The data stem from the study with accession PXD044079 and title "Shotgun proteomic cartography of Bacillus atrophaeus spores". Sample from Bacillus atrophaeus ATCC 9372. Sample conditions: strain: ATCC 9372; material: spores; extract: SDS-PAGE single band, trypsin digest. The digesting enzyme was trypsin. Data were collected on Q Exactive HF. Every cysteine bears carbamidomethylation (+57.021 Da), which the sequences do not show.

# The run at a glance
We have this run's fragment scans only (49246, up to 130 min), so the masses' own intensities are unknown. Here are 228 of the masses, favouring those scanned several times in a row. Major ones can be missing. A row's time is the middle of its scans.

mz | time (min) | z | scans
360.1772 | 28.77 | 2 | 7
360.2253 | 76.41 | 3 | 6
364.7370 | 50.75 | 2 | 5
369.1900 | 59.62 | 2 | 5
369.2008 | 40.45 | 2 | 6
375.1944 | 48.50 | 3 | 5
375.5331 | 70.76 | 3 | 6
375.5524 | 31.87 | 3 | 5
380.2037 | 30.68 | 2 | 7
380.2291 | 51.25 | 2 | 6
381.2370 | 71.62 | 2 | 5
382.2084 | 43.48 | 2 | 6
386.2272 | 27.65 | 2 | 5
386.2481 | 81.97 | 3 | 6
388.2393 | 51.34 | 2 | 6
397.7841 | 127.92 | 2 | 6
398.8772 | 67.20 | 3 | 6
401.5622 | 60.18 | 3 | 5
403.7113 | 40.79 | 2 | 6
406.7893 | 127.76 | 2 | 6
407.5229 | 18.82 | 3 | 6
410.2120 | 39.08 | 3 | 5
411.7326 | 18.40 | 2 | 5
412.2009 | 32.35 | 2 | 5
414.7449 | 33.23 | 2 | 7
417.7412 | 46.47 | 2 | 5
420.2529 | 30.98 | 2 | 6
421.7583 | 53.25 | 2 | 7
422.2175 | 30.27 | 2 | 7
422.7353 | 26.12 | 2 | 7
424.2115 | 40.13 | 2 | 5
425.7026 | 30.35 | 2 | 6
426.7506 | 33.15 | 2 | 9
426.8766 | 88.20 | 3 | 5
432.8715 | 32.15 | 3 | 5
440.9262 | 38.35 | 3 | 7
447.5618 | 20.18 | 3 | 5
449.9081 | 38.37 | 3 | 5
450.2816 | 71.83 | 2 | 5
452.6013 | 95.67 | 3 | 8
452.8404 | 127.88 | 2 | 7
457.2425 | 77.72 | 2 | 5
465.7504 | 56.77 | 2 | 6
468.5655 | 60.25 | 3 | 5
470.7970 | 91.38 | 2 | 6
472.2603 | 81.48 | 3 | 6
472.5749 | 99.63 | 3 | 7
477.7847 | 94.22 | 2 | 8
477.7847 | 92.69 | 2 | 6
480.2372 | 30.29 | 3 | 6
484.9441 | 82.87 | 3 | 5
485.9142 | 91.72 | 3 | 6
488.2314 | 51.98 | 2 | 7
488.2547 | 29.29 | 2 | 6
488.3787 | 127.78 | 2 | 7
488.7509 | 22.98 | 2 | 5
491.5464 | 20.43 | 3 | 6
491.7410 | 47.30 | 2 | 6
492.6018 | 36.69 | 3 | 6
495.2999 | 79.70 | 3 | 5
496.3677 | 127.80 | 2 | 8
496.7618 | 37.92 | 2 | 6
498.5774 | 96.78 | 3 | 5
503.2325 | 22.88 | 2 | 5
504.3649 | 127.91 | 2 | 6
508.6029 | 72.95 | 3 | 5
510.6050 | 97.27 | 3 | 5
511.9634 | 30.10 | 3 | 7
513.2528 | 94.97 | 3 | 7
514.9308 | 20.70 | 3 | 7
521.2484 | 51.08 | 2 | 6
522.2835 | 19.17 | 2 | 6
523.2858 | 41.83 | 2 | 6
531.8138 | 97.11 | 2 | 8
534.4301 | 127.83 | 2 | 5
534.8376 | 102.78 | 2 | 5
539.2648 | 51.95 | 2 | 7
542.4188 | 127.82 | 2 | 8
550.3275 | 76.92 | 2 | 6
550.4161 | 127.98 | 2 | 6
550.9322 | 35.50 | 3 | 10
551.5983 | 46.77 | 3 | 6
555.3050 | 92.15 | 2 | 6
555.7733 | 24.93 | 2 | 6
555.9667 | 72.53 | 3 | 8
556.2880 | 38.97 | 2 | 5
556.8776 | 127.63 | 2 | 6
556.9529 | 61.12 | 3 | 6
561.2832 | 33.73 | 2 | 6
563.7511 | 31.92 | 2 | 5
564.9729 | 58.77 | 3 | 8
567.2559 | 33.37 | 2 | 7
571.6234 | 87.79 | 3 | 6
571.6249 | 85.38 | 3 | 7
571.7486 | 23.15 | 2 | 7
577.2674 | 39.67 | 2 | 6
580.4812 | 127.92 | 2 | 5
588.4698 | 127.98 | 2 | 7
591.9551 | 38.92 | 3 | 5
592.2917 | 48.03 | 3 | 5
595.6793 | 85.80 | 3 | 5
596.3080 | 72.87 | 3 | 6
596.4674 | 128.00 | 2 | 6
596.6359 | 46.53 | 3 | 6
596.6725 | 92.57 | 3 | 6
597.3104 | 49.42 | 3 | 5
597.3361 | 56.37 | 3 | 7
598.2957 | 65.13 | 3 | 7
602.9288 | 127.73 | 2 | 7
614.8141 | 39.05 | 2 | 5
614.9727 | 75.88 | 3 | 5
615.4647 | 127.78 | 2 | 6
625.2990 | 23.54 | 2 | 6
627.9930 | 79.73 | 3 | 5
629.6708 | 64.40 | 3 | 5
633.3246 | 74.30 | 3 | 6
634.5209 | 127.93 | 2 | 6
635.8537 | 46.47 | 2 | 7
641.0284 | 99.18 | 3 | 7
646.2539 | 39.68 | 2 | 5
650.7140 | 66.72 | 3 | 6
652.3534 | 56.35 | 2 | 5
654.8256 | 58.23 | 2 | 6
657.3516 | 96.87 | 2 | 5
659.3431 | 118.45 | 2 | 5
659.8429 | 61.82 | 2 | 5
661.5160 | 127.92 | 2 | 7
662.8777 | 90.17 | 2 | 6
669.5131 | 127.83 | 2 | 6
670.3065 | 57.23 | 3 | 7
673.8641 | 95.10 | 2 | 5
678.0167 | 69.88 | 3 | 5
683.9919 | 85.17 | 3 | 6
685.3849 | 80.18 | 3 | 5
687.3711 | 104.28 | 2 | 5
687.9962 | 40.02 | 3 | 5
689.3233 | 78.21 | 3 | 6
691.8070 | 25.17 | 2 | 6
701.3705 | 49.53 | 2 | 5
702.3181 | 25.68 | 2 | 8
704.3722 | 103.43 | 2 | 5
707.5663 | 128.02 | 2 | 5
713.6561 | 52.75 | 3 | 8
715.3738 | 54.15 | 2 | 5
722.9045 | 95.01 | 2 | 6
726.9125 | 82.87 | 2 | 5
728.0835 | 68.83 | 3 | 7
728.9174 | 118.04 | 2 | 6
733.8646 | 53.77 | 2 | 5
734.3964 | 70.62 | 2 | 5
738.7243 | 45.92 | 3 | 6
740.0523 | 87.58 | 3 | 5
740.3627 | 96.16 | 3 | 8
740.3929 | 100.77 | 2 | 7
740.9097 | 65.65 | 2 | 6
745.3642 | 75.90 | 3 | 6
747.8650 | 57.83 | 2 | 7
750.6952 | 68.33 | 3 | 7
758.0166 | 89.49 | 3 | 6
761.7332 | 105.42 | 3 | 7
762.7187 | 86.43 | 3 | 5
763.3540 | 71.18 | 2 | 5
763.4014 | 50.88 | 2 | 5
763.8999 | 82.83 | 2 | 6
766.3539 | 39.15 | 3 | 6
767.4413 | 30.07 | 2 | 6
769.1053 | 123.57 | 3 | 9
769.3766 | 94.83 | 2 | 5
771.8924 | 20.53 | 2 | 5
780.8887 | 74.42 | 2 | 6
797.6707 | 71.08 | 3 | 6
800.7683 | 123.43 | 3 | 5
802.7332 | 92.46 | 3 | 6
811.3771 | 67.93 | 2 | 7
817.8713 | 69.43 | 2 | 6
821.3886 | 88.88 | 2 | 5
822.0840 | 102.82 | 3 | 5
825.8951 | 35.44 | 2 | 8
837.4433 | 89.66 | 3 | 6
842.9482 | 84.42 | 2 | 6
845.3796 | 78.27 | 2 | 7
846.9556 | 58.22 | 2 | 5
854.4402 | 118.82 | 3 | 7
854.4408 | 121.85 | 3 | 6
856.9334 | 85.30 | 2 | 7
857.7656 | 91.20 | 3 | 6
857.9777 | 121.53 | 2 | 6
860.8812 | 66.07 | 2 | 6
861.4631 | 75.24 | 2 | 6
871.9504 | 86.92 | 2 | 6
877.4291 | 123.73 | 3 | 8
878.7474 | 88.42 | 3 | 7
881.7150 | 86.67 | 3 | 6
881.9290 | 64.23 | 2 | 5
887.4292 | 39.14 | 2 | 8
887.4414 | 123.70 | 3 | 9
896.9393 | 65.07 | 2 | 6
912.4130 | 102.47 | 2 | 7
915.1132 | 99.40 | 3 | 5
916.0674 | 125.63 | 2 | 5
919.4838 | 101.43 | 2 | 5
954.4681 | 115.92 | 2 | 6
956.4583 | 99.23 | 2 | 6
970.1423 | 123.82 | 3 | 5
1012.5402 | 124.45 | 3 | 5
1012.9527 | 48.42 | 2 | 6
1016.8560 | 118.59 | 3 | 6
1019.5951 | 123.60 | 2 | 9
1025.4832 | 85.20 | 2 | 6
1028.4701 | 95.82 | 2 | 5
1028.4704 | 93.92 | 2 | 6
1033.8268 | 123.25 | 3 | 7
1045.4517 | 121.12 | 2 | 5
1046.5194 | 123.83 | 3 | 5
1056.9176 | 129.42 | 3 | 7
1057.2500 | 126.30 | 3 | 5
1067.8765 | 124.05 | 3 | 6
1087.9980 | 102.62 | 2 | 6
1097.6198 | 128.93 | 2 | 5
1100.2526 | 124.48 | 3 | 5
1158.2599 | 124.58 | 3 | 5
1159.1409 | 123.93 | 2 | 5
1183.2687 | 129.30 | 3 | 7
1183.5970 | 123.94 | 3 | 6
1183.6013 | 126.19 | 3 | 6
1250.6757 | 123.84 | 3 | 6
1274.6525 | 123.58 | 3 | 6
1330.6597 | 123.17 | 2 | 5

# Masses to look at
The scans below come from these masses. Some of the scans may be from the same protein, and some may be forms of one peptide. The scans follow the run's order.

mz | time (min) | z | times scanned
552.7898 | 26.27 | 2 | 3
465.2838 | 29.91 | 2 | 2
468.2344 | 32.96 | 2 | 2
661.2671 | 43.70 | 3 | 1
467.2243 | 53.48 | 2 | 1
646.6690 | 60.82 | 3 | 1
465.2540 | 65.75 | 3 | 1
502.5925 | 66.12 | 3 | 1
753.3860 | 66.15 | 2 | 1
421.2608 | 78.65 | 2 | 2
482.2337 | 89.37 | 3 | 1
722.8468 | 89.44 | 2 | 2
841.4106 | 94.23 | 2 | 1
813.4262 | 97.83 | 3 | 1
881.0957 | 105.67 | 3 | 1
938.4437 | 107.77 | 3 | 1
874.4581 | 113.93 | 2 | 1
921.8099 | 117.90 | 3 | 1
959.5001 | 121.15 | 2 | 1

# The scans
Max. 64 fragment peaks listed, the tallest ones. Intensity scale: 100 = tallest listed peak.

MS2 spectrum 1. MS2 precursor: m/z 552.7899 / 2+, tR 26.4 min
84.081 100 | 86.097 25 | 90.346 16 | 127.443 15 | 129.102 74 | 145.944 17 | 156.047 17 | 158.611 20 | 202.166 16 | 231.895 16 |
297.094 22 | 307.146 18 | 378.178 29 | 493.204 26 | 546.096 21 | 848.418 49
Fragment assignments: 307.15 (y2) | 378.18 (y3) | 493.20 (y4) | 848.42 (y7) | 129.10 (y1-H2O) | 84.08 (imm. K-NH3) | 86.10 (imm. L/I)
Possible identities:
1. KQELIDACK: 99%
From: Deacetylase (BATR1942_08405, A0ABN3Z9I4)

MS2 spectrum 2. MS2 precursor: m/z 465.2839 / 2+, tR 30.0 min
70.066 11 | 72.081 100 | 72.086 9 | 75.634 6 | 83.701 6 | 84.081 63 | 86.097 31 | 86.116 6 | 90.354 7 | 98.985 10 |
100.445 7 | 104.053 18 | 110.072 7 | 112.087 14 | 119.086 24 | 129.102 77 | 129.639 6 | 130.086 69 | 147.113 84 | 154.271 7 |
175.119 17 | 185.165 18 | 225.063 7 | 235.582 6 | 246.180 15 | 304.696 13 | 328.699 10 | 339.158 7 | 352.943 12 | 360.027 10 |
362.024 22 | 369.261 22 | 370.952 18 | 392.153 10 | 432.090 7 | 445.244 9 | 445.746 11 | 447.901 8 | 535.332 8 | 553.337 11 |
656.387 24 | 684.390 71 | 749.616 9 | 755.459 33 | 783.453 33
Fragment assignments: 147.11 (y1) | 246.18 (y2) | 369.26 (b3) | 553.34 (b5) | 684.39 (b6) | 783.45 (b7) | 129.10 (y1-H2O) | 130.09 (y1-NH3) | 535.33 (b5-H2O) | 185.17 (a2) | 656.39 (a6) | 755.46 (a7) | 70.07 (imm. P) | 72.08 (imm. V) | 84.08 (imm. K-NH3) | 86.10 (imm. L/I) | 104.05 (imm. M) | 112.09 (imm. R-NH3)
Possible identities:
1. VIRPSMVK: 95%
From: Protein GrpE (grpE, A0ABM5LZ98)

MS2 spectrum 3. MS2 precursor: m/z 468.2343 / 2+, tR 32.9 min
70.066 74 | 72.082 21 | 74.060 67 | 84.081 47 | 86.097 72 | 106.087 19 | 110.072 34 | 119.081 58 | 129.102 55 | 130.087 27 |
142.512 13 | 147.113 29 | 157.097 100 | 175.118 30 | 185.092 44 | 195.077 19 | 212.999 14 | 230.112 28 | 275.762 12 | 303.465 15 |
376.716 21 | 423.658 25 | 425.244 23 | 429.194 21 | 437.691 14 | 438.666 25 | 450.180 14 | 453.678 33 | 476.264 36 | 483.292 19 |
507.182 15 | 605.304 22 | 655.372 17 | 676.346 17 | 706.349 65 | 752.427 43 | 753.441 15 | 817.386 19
Fragment assignments: 175.12 (y1) | 476.26 (y4) | 605.30 (y5) | 706.35 (y6) | 230.11 (b2) | 817.39 (y7-NH3) | 74.06 (a1) | 86.10 (imm. L/I)
Possible identities:
1. TQTEGMLR: 99%
From: Deacetylase (BATR1942_08405, A0ABN3Z9I4)

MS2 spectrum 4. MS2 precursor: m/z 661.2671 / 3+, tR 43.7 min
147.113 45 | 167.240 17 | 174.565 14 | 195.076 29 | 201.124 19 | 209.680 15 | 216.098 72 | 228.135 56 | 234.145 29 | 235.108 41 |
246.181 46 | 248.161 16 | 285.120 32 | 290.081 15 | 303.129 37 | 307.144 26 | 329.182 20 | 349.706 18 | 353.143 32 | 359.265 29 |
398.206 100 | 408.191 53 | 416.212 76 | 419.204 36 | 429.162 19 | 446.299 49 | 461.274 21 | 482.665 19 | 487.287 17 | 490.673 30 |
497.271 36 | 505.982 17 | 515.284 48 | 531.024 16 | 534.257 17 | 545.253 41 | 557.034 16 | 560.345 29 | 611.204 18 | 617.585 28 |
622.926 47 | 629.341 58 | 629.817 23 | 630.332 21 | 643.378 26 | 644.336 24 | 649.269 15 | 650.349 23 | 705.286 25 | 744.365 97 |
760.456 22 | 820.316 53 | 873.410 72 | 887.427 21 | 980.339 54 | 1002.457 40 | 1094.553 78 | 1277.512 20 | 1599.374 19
Fragment assignments: 147.11 (y1) | 307.14 (y2) | 408.19 (y3) | 545.25 (y4) | 705.29 (y5) | 353.14 (y5++) | 820.32 (y6) | 980.34 (y7) | 490.67 (y7++) | 622.93 (y14+++) | 419.20 (b3) | 629.34 (b5) | 744.37 (b6) | 873.41 (b7) | 1002.46 (b8) | 1277.51 (b10) | 611.20 (y9-NH3++) | 235.11 (a2)
Possible identities:
1. DFRPIDEECDCHTCK: 99%
From: Queuine tRNA-ribosyltransferase (tgt, A0ABM5LZK4)

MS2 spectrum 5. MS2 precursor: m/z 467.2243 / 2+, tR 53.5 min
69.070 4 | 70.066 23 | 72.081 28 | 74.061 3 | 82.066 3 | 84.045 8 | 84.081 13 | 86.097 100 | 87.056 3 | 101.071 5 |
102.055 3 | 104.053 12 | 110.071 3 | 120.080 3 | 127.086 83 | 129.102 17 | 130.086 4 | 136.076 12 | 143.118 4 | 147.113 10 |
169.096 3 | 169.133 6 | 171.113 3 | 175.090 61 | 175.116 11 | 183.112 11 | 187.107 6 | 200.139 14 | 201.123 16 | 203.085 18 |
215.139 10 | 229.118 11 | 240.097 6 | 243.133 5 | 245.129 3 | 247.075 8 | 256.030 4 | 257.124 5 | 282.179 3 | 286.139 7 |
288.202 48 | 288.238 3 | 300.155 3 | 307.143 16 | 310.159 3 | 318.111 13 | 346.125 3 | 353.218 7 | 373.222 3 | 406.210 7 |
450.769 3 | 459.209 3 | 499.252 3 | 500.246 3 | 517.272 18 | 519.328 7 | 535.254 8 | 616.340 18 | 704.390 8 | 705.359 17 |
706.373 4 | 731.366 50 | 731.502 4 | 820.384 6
Fragment assignments: 175.12 (y1) | 288.20 (y2) | 517.27 (y4) | 616.34 (y5) | 731.37 (y6) | 203.09 (b2) | 318.11 (b3) | 500.25 (y4-NH3) | 175.09 (a2) | 247.08 (internal MD) | 72.08 (imm. V) | 86.10 (imm. L/I) | 87.06 (imm. N) | 104.05 (imm. M)
Possible identities:
1. AMDVNDLR: 90%
From: Deacetylase (BATR1942_08405, A0ABN3Z9I4)
Further peaks fit a co-eluting peptide: LDGIEVCK, charge 2, m/z 467.24; its peaks: 147.11 (y1) | 229.12 (b2) | 286.14 (b3) | 307.14 (y2) | 406.21 (y3) | 535.25 (y4) | 705.36 (y6) | 820.38 (y7)

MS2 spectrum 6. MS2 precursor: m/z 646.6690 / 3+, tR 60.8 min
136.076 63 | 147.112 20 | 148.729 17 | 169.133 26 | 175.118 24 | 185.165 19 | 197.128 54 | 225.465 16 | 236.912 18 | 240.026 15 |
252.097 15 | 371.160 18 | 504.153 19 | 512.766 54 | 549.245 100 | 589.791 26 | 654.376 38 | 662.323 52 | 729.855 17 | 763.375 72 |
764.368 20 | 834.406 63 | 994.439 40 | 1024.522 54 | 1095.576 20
Fragment assignments: 175.12 (y1) | 549.25 (y5) | 662.32 (y6) | 763.38 (y7) | 834.41 (y8) | 994.44 (y9) | 169.13 (internal VP-CO) | 197.13 (internal VP) | 136.08 (imm. Y)
Possible identities:
1. KKGVPVTYACATLGEMGR: 90%
From: Deacetylase (BATR1942_08405, A0ABN3Z9I4)

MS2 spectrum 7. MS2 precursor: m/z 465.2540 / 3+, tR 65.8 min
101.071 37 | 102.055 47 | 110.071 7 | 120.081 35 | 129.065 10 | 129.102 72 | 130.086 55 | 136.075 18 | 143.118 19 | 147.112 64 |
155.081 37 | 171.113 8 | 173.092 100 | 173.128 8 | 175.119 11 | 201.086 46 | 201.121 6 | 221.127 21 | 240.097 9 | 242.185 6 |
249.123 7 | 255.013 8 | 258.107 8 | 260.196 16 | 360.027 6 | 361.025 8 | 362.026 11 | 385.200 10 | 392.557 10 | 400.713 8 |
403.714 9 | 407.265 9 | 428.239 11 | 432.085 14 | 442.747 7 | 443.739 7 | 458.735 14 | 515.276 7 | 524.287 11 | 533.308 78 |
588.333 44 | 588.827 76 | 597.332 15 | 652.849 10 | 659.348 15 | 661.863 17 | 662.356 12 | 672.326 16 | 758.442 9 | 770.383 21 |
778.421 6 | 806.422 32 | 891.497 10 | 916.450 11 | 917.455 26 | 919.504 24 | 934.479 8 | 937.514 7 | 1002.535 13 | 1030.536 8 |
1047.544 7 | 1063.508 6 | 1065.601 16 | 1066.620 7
Fragment assignments: 147.11 (y1) | 260.20 (y2) | 407.27 (y3) | 428.24 (y6++) | 1065.60 (y8) | 533.31 (y8++) | 597.33 (y9++) | 661.86 (y10++) | 201.09 (b2) | 129.10 (y1-H2O) | 130.09 (y1-NH3) | 242.19 (y2-H2O) | 588.33 (y9-H2O++) | 588.83 (y9-NH3++) | 652.85 (y10-H2O++) | 173.09 (a2) | 240.10 (internal EQ-H2O) | 258.11 (internal EQ) | 659.35 (internal PIRYE) | 806.42 (internal PIRYEF) | 101.07 (imm. Q) | 102.06 (imm. E) | 120.08 (imm. F) | 136.08 (imm. Y)
Possible identities:
1. AEQPIRYEFIK: 99%
From: Queuine tRNA-ribosyltransferase (tgt, A0ABM5LZK4)

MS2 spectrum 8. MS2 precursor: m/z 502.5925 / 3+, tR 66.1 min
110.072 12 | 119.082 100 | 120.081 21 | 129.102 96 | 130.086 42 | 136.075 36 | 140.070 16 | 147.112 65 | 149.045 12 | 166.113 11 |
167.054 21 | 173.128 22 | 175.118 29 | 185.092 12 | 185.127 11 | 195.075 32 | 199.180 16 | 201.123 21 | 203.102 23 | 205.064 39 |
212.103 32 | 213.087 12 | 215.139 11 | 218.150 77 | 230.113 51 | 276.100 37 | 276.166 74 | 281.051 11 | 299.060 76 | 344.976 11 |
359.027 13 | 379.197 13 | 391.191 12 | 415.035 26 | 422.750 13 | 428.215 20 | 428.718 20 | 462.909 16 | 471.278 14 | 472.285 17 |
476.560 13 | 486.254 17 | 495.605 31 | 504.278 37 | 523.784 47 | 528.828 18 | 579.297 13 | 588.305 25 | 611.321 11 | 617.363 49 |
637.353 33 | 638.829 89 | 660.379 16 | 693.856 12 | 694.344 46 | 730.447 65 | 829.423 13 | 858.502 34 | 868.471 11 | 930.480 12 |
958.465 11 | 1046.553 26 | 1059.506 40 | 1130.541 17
Fragment assignments: 147.11 (y1) | 218.15 (y2) | 858.50 (y7) | 1046.55 (y9) | 523.78 (y9++) | 588.31 (y10++) | 638.83 (y11++) | 230.11 (b2) | 129.10 (y1-H2O) | 130.09 (y1-NH3) | 201.12 (y2-NH3) | 579.30 (y10-H2O++) | 693.86 (y12-H2O++) | 694.34 (y12-NH3++) | 212.10 (b2-H2O) | 213.09 (b2-NH3)
Possible identities:
1. TQTEGMLRELEAK: 99%
From: Deacetylase (BATR1942_08405, A0ABN3Z9I4)

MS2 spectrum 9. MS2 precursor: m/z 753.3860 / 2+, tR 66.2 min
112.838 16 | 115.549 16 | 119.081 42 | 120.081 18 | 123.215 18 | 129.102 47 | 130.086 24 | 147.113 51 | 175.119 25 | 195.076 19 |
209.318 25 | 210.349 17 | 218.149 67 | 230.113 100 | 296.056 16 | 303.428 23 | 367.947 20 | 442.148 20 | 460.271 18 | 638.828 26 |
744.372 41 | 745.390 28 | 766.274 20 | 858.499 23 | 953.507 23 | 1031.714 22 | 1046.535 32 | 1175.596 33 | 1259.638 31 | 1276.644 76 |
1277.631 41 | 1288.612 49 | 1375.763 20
The same neutral mass as scan 8, in a different charge state and at about the same time. Shared peaks include that scan's b2, y1, y2, y7 and y11++.
Fragment assignments: 147.11 (y1) | 218.15 (y2) | 460.27 (y4) | 858.50 (y7) | 1175.60 (y10) | 1276.64 (y11) | 638.83 (y11++) | 230.11 (b2) | 1288.61 (b11) | 129.10 (y1-H2O) | 130.09 (y1-NH3) | 1259.64 (y11-NH3) | 744.37 (prec-H2O++)
Possible identities:
1. TQTEGMLRELEAK: 99%
From: Deacetylase (BATR1942_08405, A0ABN3Z9I4)

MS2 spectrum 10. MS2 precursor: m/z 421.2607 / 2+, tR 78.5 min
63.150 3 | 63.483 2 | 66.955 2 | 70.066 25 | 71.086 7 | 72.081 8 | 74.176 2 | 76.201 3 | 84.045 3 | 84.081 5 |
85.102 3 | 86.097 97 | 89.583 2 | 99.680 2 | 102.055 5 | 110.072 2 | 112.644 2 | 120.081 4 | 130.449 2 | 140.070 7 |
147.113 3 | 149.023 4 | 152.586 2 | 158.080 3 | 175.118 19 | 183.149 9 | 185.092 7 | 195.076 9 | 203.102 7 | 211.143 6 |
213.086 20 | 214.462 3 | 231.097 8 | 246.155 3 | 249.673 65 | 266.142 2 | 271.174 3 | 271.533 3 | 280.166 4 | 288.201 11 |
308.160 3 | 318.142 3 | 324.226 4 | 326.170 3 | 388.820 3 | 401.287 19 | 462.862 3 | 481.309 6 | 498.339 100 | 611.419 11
Fragment assignments: 175.12 (y1) | 288.20 (y2) | 401.29 (y3) | 498.34 (y4) | 249.67 (y4++) | 611.42 (y5) | 231.10 (b2) | 271.17 (y2-NH3) | 481.31 (y4-NH3) | 213.09 (b2-H2O) | 326.17 (b3-H2O) | 102.06 (a1) | 203.10 (a2) | 183.15 (internal LP-CO) | 211.14 (internal LP) | 324.23 (internal LPL) | 70.07 (imm. P) | 84.05 (imm. E-H2O) | 86.10 (imm. L/I)
Possible identities:
1. ETLPLLR: 99%
From: Deacetylase (BATR1942_08405, A0ABN3Z9I4)

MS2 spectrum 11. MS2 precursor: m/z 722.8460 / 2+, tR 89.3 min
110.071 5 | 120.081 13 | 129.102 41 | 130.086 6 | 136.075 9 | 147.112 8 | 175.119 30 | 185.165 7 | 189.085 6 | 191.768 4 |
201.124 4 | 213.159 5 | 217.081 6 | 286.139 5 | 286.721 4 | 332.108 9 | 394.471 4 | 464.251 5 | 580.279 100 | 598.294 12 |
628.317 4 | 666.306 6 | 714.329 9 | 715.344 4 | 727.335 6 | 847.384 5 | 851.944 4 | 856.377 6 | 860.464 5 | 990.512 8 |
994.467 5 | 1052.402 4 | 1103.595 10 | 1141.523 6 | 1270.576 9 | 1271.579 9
Fragment assignments: 175.12 (y1) | 598.29 (y4) | 727.34 (y5) | 856.38 (y6) | 580.28 (y8++) | 666.31 (y10++) | 286.14 (b3) | 847.38 (b7) | 994.47 (b8) | 1141.52 (b9) | 1270.58 (b10) | 714.33 (prec-NH3++) | 120.08 (imm. F) | 1271.58 (b10 M+1)
Possible identities:
1. LGDFREEFFER: 99%
From: Queuine tRNA-ribosyltransferase (tgt, A0ABM5LZK4)

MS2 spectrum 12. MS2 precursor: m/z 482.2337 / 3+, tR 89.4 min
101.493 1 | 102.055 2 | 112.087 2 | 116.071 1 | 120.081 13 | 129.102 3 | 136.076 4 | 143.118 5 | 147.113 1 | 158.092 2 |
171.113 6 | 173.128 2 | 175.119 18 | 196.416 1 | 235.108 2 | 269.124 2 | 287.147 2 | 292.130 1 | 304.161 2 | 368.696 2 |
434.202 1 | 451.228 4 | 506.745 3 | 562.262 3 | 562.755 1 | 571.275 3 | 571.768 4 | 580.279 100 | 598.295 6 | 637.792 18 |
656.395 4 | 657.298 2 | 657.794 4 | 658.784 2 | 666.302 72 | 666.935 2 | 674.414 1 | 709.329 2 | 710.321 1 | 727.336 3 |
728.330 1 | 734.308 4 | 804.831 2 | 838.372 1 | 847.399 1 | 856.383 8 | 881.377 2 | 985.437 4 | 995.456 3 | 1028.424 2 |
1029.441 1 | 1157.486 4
The same neutral mass as scan 11, at another charge and at about the same time. The peaks in common include that scan's b7, y1, y4, y5, y6, y8++ and y10++.
Fragment assignments: 175.12 (y1) | 304.16 (y2) | 451.23 (y3) | 598.30 (y4) | 727.34 (y5) | 856.38 (y6) | 506.75 (y7++) | 580.28 (y8++) | 637.79 (y9++) | 666.30 (y10++) | 171.11 (b2) | 847.40 (b7) | 158.09 (y1-NH3) | 434.20 (y3-NH3) | 709.33 (y5-H2O) | 838.37 (y6-H2O) | 995.46 (y7-NH3) | 571.77 (y8-NH3++) | 657.30 (y10-H2O++) | 657.79 (y10-NH3++) | 562.26 (b9-H2O++) | 562.76 (b9-NH3++) | 143.12 (a2) | 102.06 (imm. E) | 112.09 (imm. R-NH3) | 120.08 (imm. F)
Possible identities:
1. LGDFREEFFER: 99%
From: Queuine tRNA-ribosyltransferase (tgt, A0ABM5LZK4)

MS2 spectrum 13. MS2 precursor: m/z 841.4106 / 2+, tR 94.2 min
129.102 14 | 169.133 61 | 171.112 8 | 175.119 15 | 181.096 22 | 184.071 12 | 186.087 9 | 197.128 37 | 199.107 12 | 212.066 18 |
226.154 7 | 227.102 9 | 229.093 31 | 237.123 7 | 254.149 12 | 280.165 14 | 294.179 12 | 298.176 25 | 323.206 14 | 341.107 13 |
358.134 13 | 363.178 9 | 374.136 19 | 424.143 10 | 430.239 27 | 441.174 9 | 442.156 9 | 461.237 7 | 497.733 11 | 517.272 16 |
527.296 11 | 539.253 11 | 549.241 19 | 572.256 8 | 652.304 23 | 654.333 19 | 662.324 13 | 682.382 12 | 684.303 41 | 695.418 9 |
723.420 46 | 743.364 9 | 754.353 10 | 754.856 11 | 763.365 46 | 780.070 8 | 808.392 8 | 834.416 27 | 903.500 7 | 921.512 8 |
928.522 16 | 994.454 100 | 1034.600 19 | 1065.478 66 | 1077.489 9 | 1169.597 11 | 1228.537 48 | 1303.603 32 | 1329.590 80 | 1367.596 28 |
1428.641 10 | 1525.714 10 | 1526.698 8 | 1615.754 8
Compared with scan 6, this peptide measures about 256.18 Da lighter. Shared peaks include that scan's y1, y5, y6, y7, y8 and y9.
Fragment assignments: 175.12 (y1) | 363.18 (y3) | 549.24 (y5) | 662.32 (y6) | 763.37 (y7) | 834.42 (y8) | 994.45 (y9) | 497.73 (y9++) | 1065.48 (y10) | 1228.54 (y11) | 1329.59 (y12) | 1428.64 (y13) | 1525.71 (y14) | 254.15 (b3) | 754.35 (y14-H2O++) | 754.86 (y14-NH3++) | 129.10 (a2) | 226.15 (a3) | 280.17 (internal PVT-H2O) | 298.18 (internal PVT) | 461.24 (internal PVTY)
Possible identities:
1. GVPVTYACATLGEMGR: 90%
From: Deacetylase (BATR1942_08405, A0ABN3Z9I4)

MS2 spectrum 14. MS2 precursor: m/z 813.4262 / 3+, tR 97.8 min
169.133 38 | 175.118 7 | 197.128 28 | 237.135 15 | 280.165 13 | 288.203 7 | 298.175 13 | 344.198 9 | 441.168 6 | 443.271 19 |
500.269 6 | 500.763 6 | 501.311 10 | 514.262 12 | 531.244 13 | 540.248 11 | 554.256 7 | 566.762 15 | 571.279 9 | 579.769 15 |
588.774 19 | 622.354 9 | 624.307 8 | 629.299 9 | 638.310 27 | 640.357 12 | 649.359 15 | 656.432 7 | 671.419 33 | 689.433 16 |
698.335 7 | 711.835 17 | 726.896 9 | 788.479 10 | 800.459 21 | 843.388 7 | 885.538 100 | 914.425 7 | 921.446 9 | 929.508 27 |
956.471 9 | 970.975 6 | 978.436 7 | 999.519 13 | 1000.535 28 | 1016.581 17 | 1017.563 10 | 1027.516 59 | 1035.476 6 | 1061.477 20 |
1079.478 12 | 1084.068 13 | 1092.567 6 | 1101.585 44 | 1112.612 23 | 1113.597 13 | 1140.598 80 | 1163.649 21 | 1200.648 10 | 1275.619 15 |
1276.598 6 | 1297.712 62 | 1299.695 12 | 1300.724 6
Fragment assignments: 689.43 (y7) | 788.48 (y8) | 885.54 (y9) | 443.27 (y9++) | 1016.58 (y10) | 1163.65 (y11) | 1101.59 (y21++) | 237.14 (b2) | 978.44 (b9) | 1079.48 (b10) | 540.25 (b10++) | 588.77 (b11++) | 1275.62 (b12) | 638.31 (b12++) | 711.84 (b13++) | 671.42 (y7-H2O) | 1092.57 (y21-H2O++) | 698.34 (b7-H2O) | 1061.48 (b10-H2O) | 531.24 (b10-H2O++) | 579.77 (b11-H2O++) | 629.30 (b12-H2O++) | 169.13 (internal PV-CO) | 197.13 (internal PV) | 280.17 (internal TPV-H2O) | 298.18 (internal TPV) | 344.20 (internal PVF)
Possible identities:
1. VHTPHGSFDTPVFMPVGTLATVK: 90%
From: Queuine tRNA-ribosyltransferase (tgt, A0ABM5LZK4)
Further peaks fit a co-eluting peptide: IADSIREGNALPVTAEEGINVIR, charge 3, m/z 813.11; its peaks: 175.12 (y1) | 288.20 (y2) | 500.27 (b5) | 501.31 (y4) | 800.46 (y7) | 929.51 (y8) | 1000.54 (y9) | 1027.52 (b10) | 1140.60 (b11) | 1200.65 (y11) | 1297.71 (y12)

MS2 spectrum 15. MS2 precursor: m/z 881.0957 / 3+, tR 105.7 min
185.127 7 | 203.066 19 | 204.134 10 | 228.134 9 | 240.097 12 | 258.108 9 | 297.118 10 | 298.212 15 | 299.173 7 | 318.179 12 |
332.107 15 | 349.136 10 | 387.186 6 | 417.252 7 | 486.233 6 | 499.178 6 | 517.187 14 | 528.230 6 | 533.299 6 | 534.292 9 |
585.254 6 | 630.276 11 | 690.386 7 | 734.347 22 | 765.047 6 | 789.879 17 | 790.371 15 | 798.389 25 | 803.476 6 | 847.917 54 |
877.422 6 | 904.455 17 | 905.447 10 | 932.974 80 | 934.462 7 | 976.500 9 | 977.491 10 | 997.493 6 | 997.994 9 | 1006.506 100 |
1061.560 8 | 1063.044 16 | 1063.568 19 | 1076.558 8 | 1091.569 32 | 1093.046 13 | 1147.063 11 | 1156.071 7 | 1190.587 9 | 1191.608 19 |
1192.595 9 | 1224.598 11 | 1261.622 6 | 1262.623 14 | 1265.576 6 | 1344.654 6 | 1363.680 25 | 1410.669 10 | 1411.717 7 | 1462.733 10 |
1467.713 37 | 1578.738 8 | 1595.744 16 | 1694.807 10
Fragment assignments: 534.29 (y5) | 690.39 (y6) | 803.48 (y7) | 1061.56 (y9) | 1224.60 (y10) | 1410.67 (y12) | 1467.71 (y13) | 734.35 (y13++) | 1595.74 (y14) | 798.39 (y14++) | 1694.81 (y15) | 847.92 (y15++) | 904.46 (y16++) | 932.97 (y17++) | 1006.51 (y18++) | 1063.04 (y19++) | 1091.57 (y20++) | 203.07 (b2) | 332.11 (b3) | 517.19 (b5) | 630.28 (b6) | 1578.74 (y14-NH3) | 789.88 (y14-NH3++) | 997.49 (y18-H2O++) | 997.99 (y18-NH3++) | 1147.06 (y21-NH3++) | 499.18 (b5-H2O) | 228.13 (internal VQ) | 240.10 (internal EQ-H2O) | 258.11 (internal EQ) | 299.17 (internal QGL) | 318.18 (internal GLF)
Possible identities:
1. SDEQGLFGIVQGGEYEELRTQSAK: 99%
From: Queuine tRNA-ribosyltransferase (tgt, A0ABM5LZK4)

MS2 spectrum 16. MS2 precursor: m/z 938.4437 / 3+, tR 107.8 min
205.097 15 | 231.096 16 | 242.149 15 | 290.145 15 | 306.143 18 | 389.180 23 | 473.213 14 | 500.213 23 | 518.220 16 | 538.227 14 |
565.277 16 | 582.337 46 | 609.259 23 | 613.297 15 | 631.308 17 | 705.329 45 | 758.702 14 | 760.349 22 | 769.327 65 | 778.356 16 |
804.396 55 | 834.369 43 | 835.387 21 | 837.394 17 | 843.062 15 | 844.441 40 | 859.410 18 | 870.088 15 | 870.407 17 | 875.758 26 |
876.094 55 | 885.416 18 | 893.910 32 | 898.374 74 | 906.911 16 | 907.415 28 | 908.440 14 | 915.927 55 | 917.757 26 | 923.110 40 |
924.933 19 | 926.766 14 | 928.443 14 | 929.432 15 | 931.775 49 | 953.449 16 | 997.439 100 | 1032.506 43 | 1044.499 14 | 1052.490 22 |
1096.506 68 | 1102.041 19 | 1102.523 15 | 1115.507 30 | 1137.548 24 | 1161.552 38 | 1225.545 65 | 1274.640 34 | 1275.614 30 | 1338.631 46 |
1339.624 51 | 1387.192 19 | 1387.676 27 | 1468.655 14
Fragment assignments: nothing assigned
Possible identities: none found
Some peaks fit a peptide that may have been co-isolated: GFTTELEVVEGM[Oxidation]QFDR, charge 2, m/z 937.44; its peaks: 205.10 (b2) | 290.15 (y2) | 306.14 (b3) | 565.28 (y4) | 769.33 (y6) | 778.36 (b7) | 898.37 (y7) | 997.44 (y8) | 1096.51 (y9) | 1225.55 (y10) | 1338.63 (y11)

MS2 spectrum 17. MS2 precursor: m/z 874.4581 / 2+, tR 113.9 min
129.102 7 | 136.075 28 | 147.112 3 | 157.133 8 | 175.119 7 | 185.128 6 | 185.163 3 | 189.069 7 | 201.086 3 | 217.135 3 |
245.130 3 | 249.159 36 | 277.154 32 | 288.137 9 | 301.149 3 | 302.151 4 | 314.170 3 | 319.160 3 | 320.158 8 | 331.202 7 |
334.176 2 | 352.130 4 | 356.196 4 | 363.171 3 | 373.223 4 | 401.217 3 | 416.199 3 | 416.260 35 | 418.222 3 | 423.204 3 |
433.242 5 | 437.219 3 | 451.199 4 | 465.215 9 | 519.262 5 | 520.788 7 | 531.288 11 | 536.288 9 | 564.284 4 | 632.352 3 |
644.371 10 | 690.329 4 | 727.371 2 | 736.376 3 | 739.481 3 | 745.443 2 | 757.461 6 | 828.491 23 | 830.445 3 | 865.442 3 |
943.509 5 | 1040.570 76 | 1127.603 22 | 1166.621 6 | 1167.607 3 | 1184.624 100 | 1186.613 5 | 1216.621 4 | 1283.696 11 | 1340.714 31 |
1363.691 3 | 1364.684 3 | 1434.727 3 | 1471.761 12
Fragment assignments: 175.12 (y1) | 416.26 (y4) | 531.29 (y5) | 644.37 (y6) | 757.46 (y7) | 828.49 (y8) | 943.51 (y9) | 1040.57 (y10) | 520.79 (y10++) | 1127.60 (y11) | 1184.62 (y12) | 1283.70 (y13) | 1340.71 (y14) | 1471.76 (y15) | 736.38 (y15++) | 277.15 (b2) | 465.22 (b4) | 564.28 (b5) | 1166.62 (y12-H2O) | 1167.61 (y12-NH3) | 727.37 (y15-H2O++) | 690.33 (b7-H2O) | 249.16 (a2) | 437.22 (a4) | 536.29 (a5) | 865.44 (prec-H2O++) | 157.13 (internal AL-CO) | 185.13 (internal AL) | 189.07 (internal MG) | 217.14 (internal LM-CO) | 245.13 (internal LM) | 288.14 (internal MGV) | 301.15 (internal GVGS) | 302.15 (internal LMG) | 136.08 (imm. Y)
Possible identities:
1. YLMGVGSPDALIDGALR: 99%
From: Queuine tRNA-ribosyltransferase (tgt, A0ABM5LZK4)

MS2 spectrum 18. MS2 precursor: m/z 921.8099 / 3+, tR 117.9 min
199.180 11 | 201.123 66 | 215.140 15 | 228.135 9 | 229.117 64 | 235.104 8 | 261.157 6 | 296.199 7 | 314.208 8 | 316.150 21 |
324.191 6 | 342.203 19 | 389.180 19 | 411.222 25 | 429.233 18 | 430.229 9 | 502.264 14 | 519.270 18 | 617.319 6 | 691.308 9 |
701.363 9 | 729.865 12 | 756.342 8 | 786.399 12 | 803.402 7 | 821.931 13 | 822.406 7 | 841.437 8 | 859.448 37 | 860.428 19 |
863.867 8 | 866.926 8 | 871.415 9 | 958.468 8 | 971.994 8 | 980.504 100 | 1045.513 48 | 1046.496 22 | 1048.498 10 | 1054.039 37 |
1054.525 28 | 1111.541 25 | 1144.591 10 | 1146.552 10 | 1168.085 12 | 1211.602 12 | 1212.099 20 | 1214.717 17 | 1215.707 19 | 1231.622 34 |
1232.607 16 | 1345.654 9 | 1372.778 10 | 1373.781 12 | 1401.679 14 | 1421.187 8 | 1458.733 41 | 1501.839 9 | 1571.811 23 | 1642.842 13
Fragment assignments: 519.27 (y4) | 859.45 (y7) | 430.23 (y7++) | 1045.51 (y9) | 1144.59 (y10) | 1231.62 (y11) | 701.36 (y13++) | 1458.73 (y14) | 729.87 (y14++) | 1571.81 (y15) | 786.40 (y15++) | 1642.84 (y16) | 821.93 (y16++) | 980.50 (y19++) | 1054.04 (y20++) | 1111.54 (y21++) | 1168.09 (y22++) | 1211.60 (y23++) | 229.12 (b2) | 342.20 (b3) | 429.23 (b4) | 841.44 (y7-H2O) | 971.99 (y19-NH3++) | 324.19 (b3-H2O) | 411.22 (b4-H2O) | 1401.68 (b14-H2O) | 201.12 (a2) | 314.21 (a3) | 228.14 (internal IGG) | 316.15 (internal SLD) | 389.18 (internal PGYA) | 502.26 (internal PGYAI) | 1212.10 (y23++ M+1)
Possible identities:
1. DLISLDFPGYAIGGLSVGEPKDVMNR: 99%
From: Queuine tRNA-ribosyltransferase (tgt, A0ABM5LZK4)

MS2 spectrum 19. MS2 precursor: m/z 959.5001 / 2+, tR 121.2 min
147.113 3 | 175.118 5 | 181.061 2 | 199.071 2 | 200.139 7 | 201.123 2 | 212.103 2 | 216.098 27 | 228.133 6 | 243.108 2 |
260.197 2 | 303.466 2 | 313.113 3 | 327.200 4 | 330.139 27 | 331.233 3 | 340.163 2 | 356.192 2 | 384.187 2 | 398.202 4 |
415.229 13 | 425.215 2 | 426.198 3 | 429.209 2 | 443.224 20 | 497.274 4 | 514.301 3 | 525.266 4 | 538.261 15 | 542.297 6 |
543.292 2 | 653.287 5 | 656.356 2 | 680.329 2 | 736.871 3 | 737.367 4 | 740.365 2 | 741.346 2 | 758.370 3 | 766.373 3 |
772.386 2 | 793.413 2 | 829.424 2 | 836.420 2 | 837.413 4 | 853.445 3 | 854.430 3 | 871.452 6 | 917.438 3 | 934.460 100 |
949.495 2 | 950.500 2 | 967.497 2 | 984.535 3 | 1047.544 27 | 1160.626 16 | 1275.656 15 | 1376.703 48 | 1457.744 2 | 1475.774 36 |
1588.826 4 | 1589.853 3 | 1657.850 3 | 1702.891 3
Fragment assignments: 175.12 (y1) | 538.26 (y4) | 653.29 (y5) | 766.37 (y6) | 837.41 (y7) | 934.46 (y8) | 1047.54 (y9) | 1160.63 (y10) | 1275.66 (y11) | 1376.70 (y12) | 1475.77 (y13) | 1702.89 (y15) | 216.10 (b2) | 330.14 (b3) | 443.22 (b4) | 542.30 (b5) | 758.37 (b7) | 871.45 (b8) | 984.54 (b9) | 917.44 (y8-NH3) | 199.07 (b2-NH3) | 313.11 (b3-NH3) | 425.22 (b4-H2O) | 426.20 (b4-NH3) | 525.27 (b5-NH3) | 741.35 (b7-NH3) | 853.45 (b8-H2O) | 854.43 (b8-NH3) | 415.23 (a4) | 514.30 (a5) | 950.50 (prec-H2O++) | 200.14 (internal NI-CO) | 201.12 (internal VT) | 228.13 (internal NI) | 243.11 (internal QN) | 327.20 (internal NIV) | 356.19 (internal QNI)
Possible identities:
1. SQNIVTDLLPALDSFER: 99%
From: Protein GrpE (grpE, A0ABM5LZ98)

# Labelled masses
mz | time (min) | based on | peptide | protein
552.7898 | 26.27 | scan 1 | KQELIDACK | Deacetylase (A0ABN3Z9I4)
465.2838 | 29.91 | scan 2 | VIRPSMVK | grpE
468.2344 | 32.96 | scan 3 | TQTEGMLR | Deacetylase (A0ABN3Z9I4)
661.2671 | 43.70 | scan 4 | DFRPIDEECDCHTCK | tgt
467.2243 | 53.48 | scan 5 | AMDVNDLR | Deacetylase (A0ABN3Z9I4)
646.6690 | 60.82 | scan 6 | KKGVPVTYACATLGEMGR | Deacetylase (A0ABN3Z9I4)
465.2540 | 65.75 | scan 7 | AEQPIRYEFIK | tgt
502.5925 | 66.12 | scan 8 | TQTEGMLRELEAK | Deacetylase (A0ABN3Z9I4)
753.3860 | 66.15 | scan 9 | TQTEGMLRELEAK | Deacetylase (A0ABN3Z9I4)
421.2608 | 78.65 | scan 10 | ETLPLLR | Deacetylase (A0ABN3Z9I4)
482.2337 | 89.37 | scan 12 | LGDFREEFFER | tgt
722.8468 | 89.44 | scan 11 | LGDFREEFFER | tgt
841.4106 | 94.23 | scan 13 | GVPVTYACATLGEMGR | Deacetylase (A0ABN3Z9I4)
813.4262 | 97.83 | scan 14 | VHTPHGSFDTPVFMPVGTLATVK | tgt
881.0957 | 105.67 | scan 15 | SDEQGLFGIVQGGEYEELRTQSAK | tgt
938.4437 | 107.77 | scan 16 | unlabelled | -
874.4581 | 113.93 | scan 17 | YLMGVGSPDALIDGALR | tgt
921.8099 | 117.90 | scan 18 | DLISLDFPGYAIGGLSVGEPKDVMNR | tgt
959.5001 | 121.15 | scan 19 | SQNIVTDLLPALDSFER | grpE

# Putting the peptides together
- Scans 1, 3, 5, 6, 8, 9, 10 and 13: 7 peptides of Deacetylase (BATR1942_08405, A0ABN3Z9I4). These scans cover residues 28-45, 56-79 and 185-197 of its 221 residues.
- Scans 2 and 19: 2 peptides of Protein GrpE (grpE, A0ABM5LZ98). These scans cover residues 82-98 and 177-184 of its 187 residues.
- Scans 4, 7, 11, 12, 14, 15, 17 and 18: 7 peptides of Queuine tRNA-ribosyltransferase (tgt, A0ABM5LZK4). These scans cover residues 2-12, 24-46, 183-232, 248-264, 300-314 and 360-370 of its 381 residues.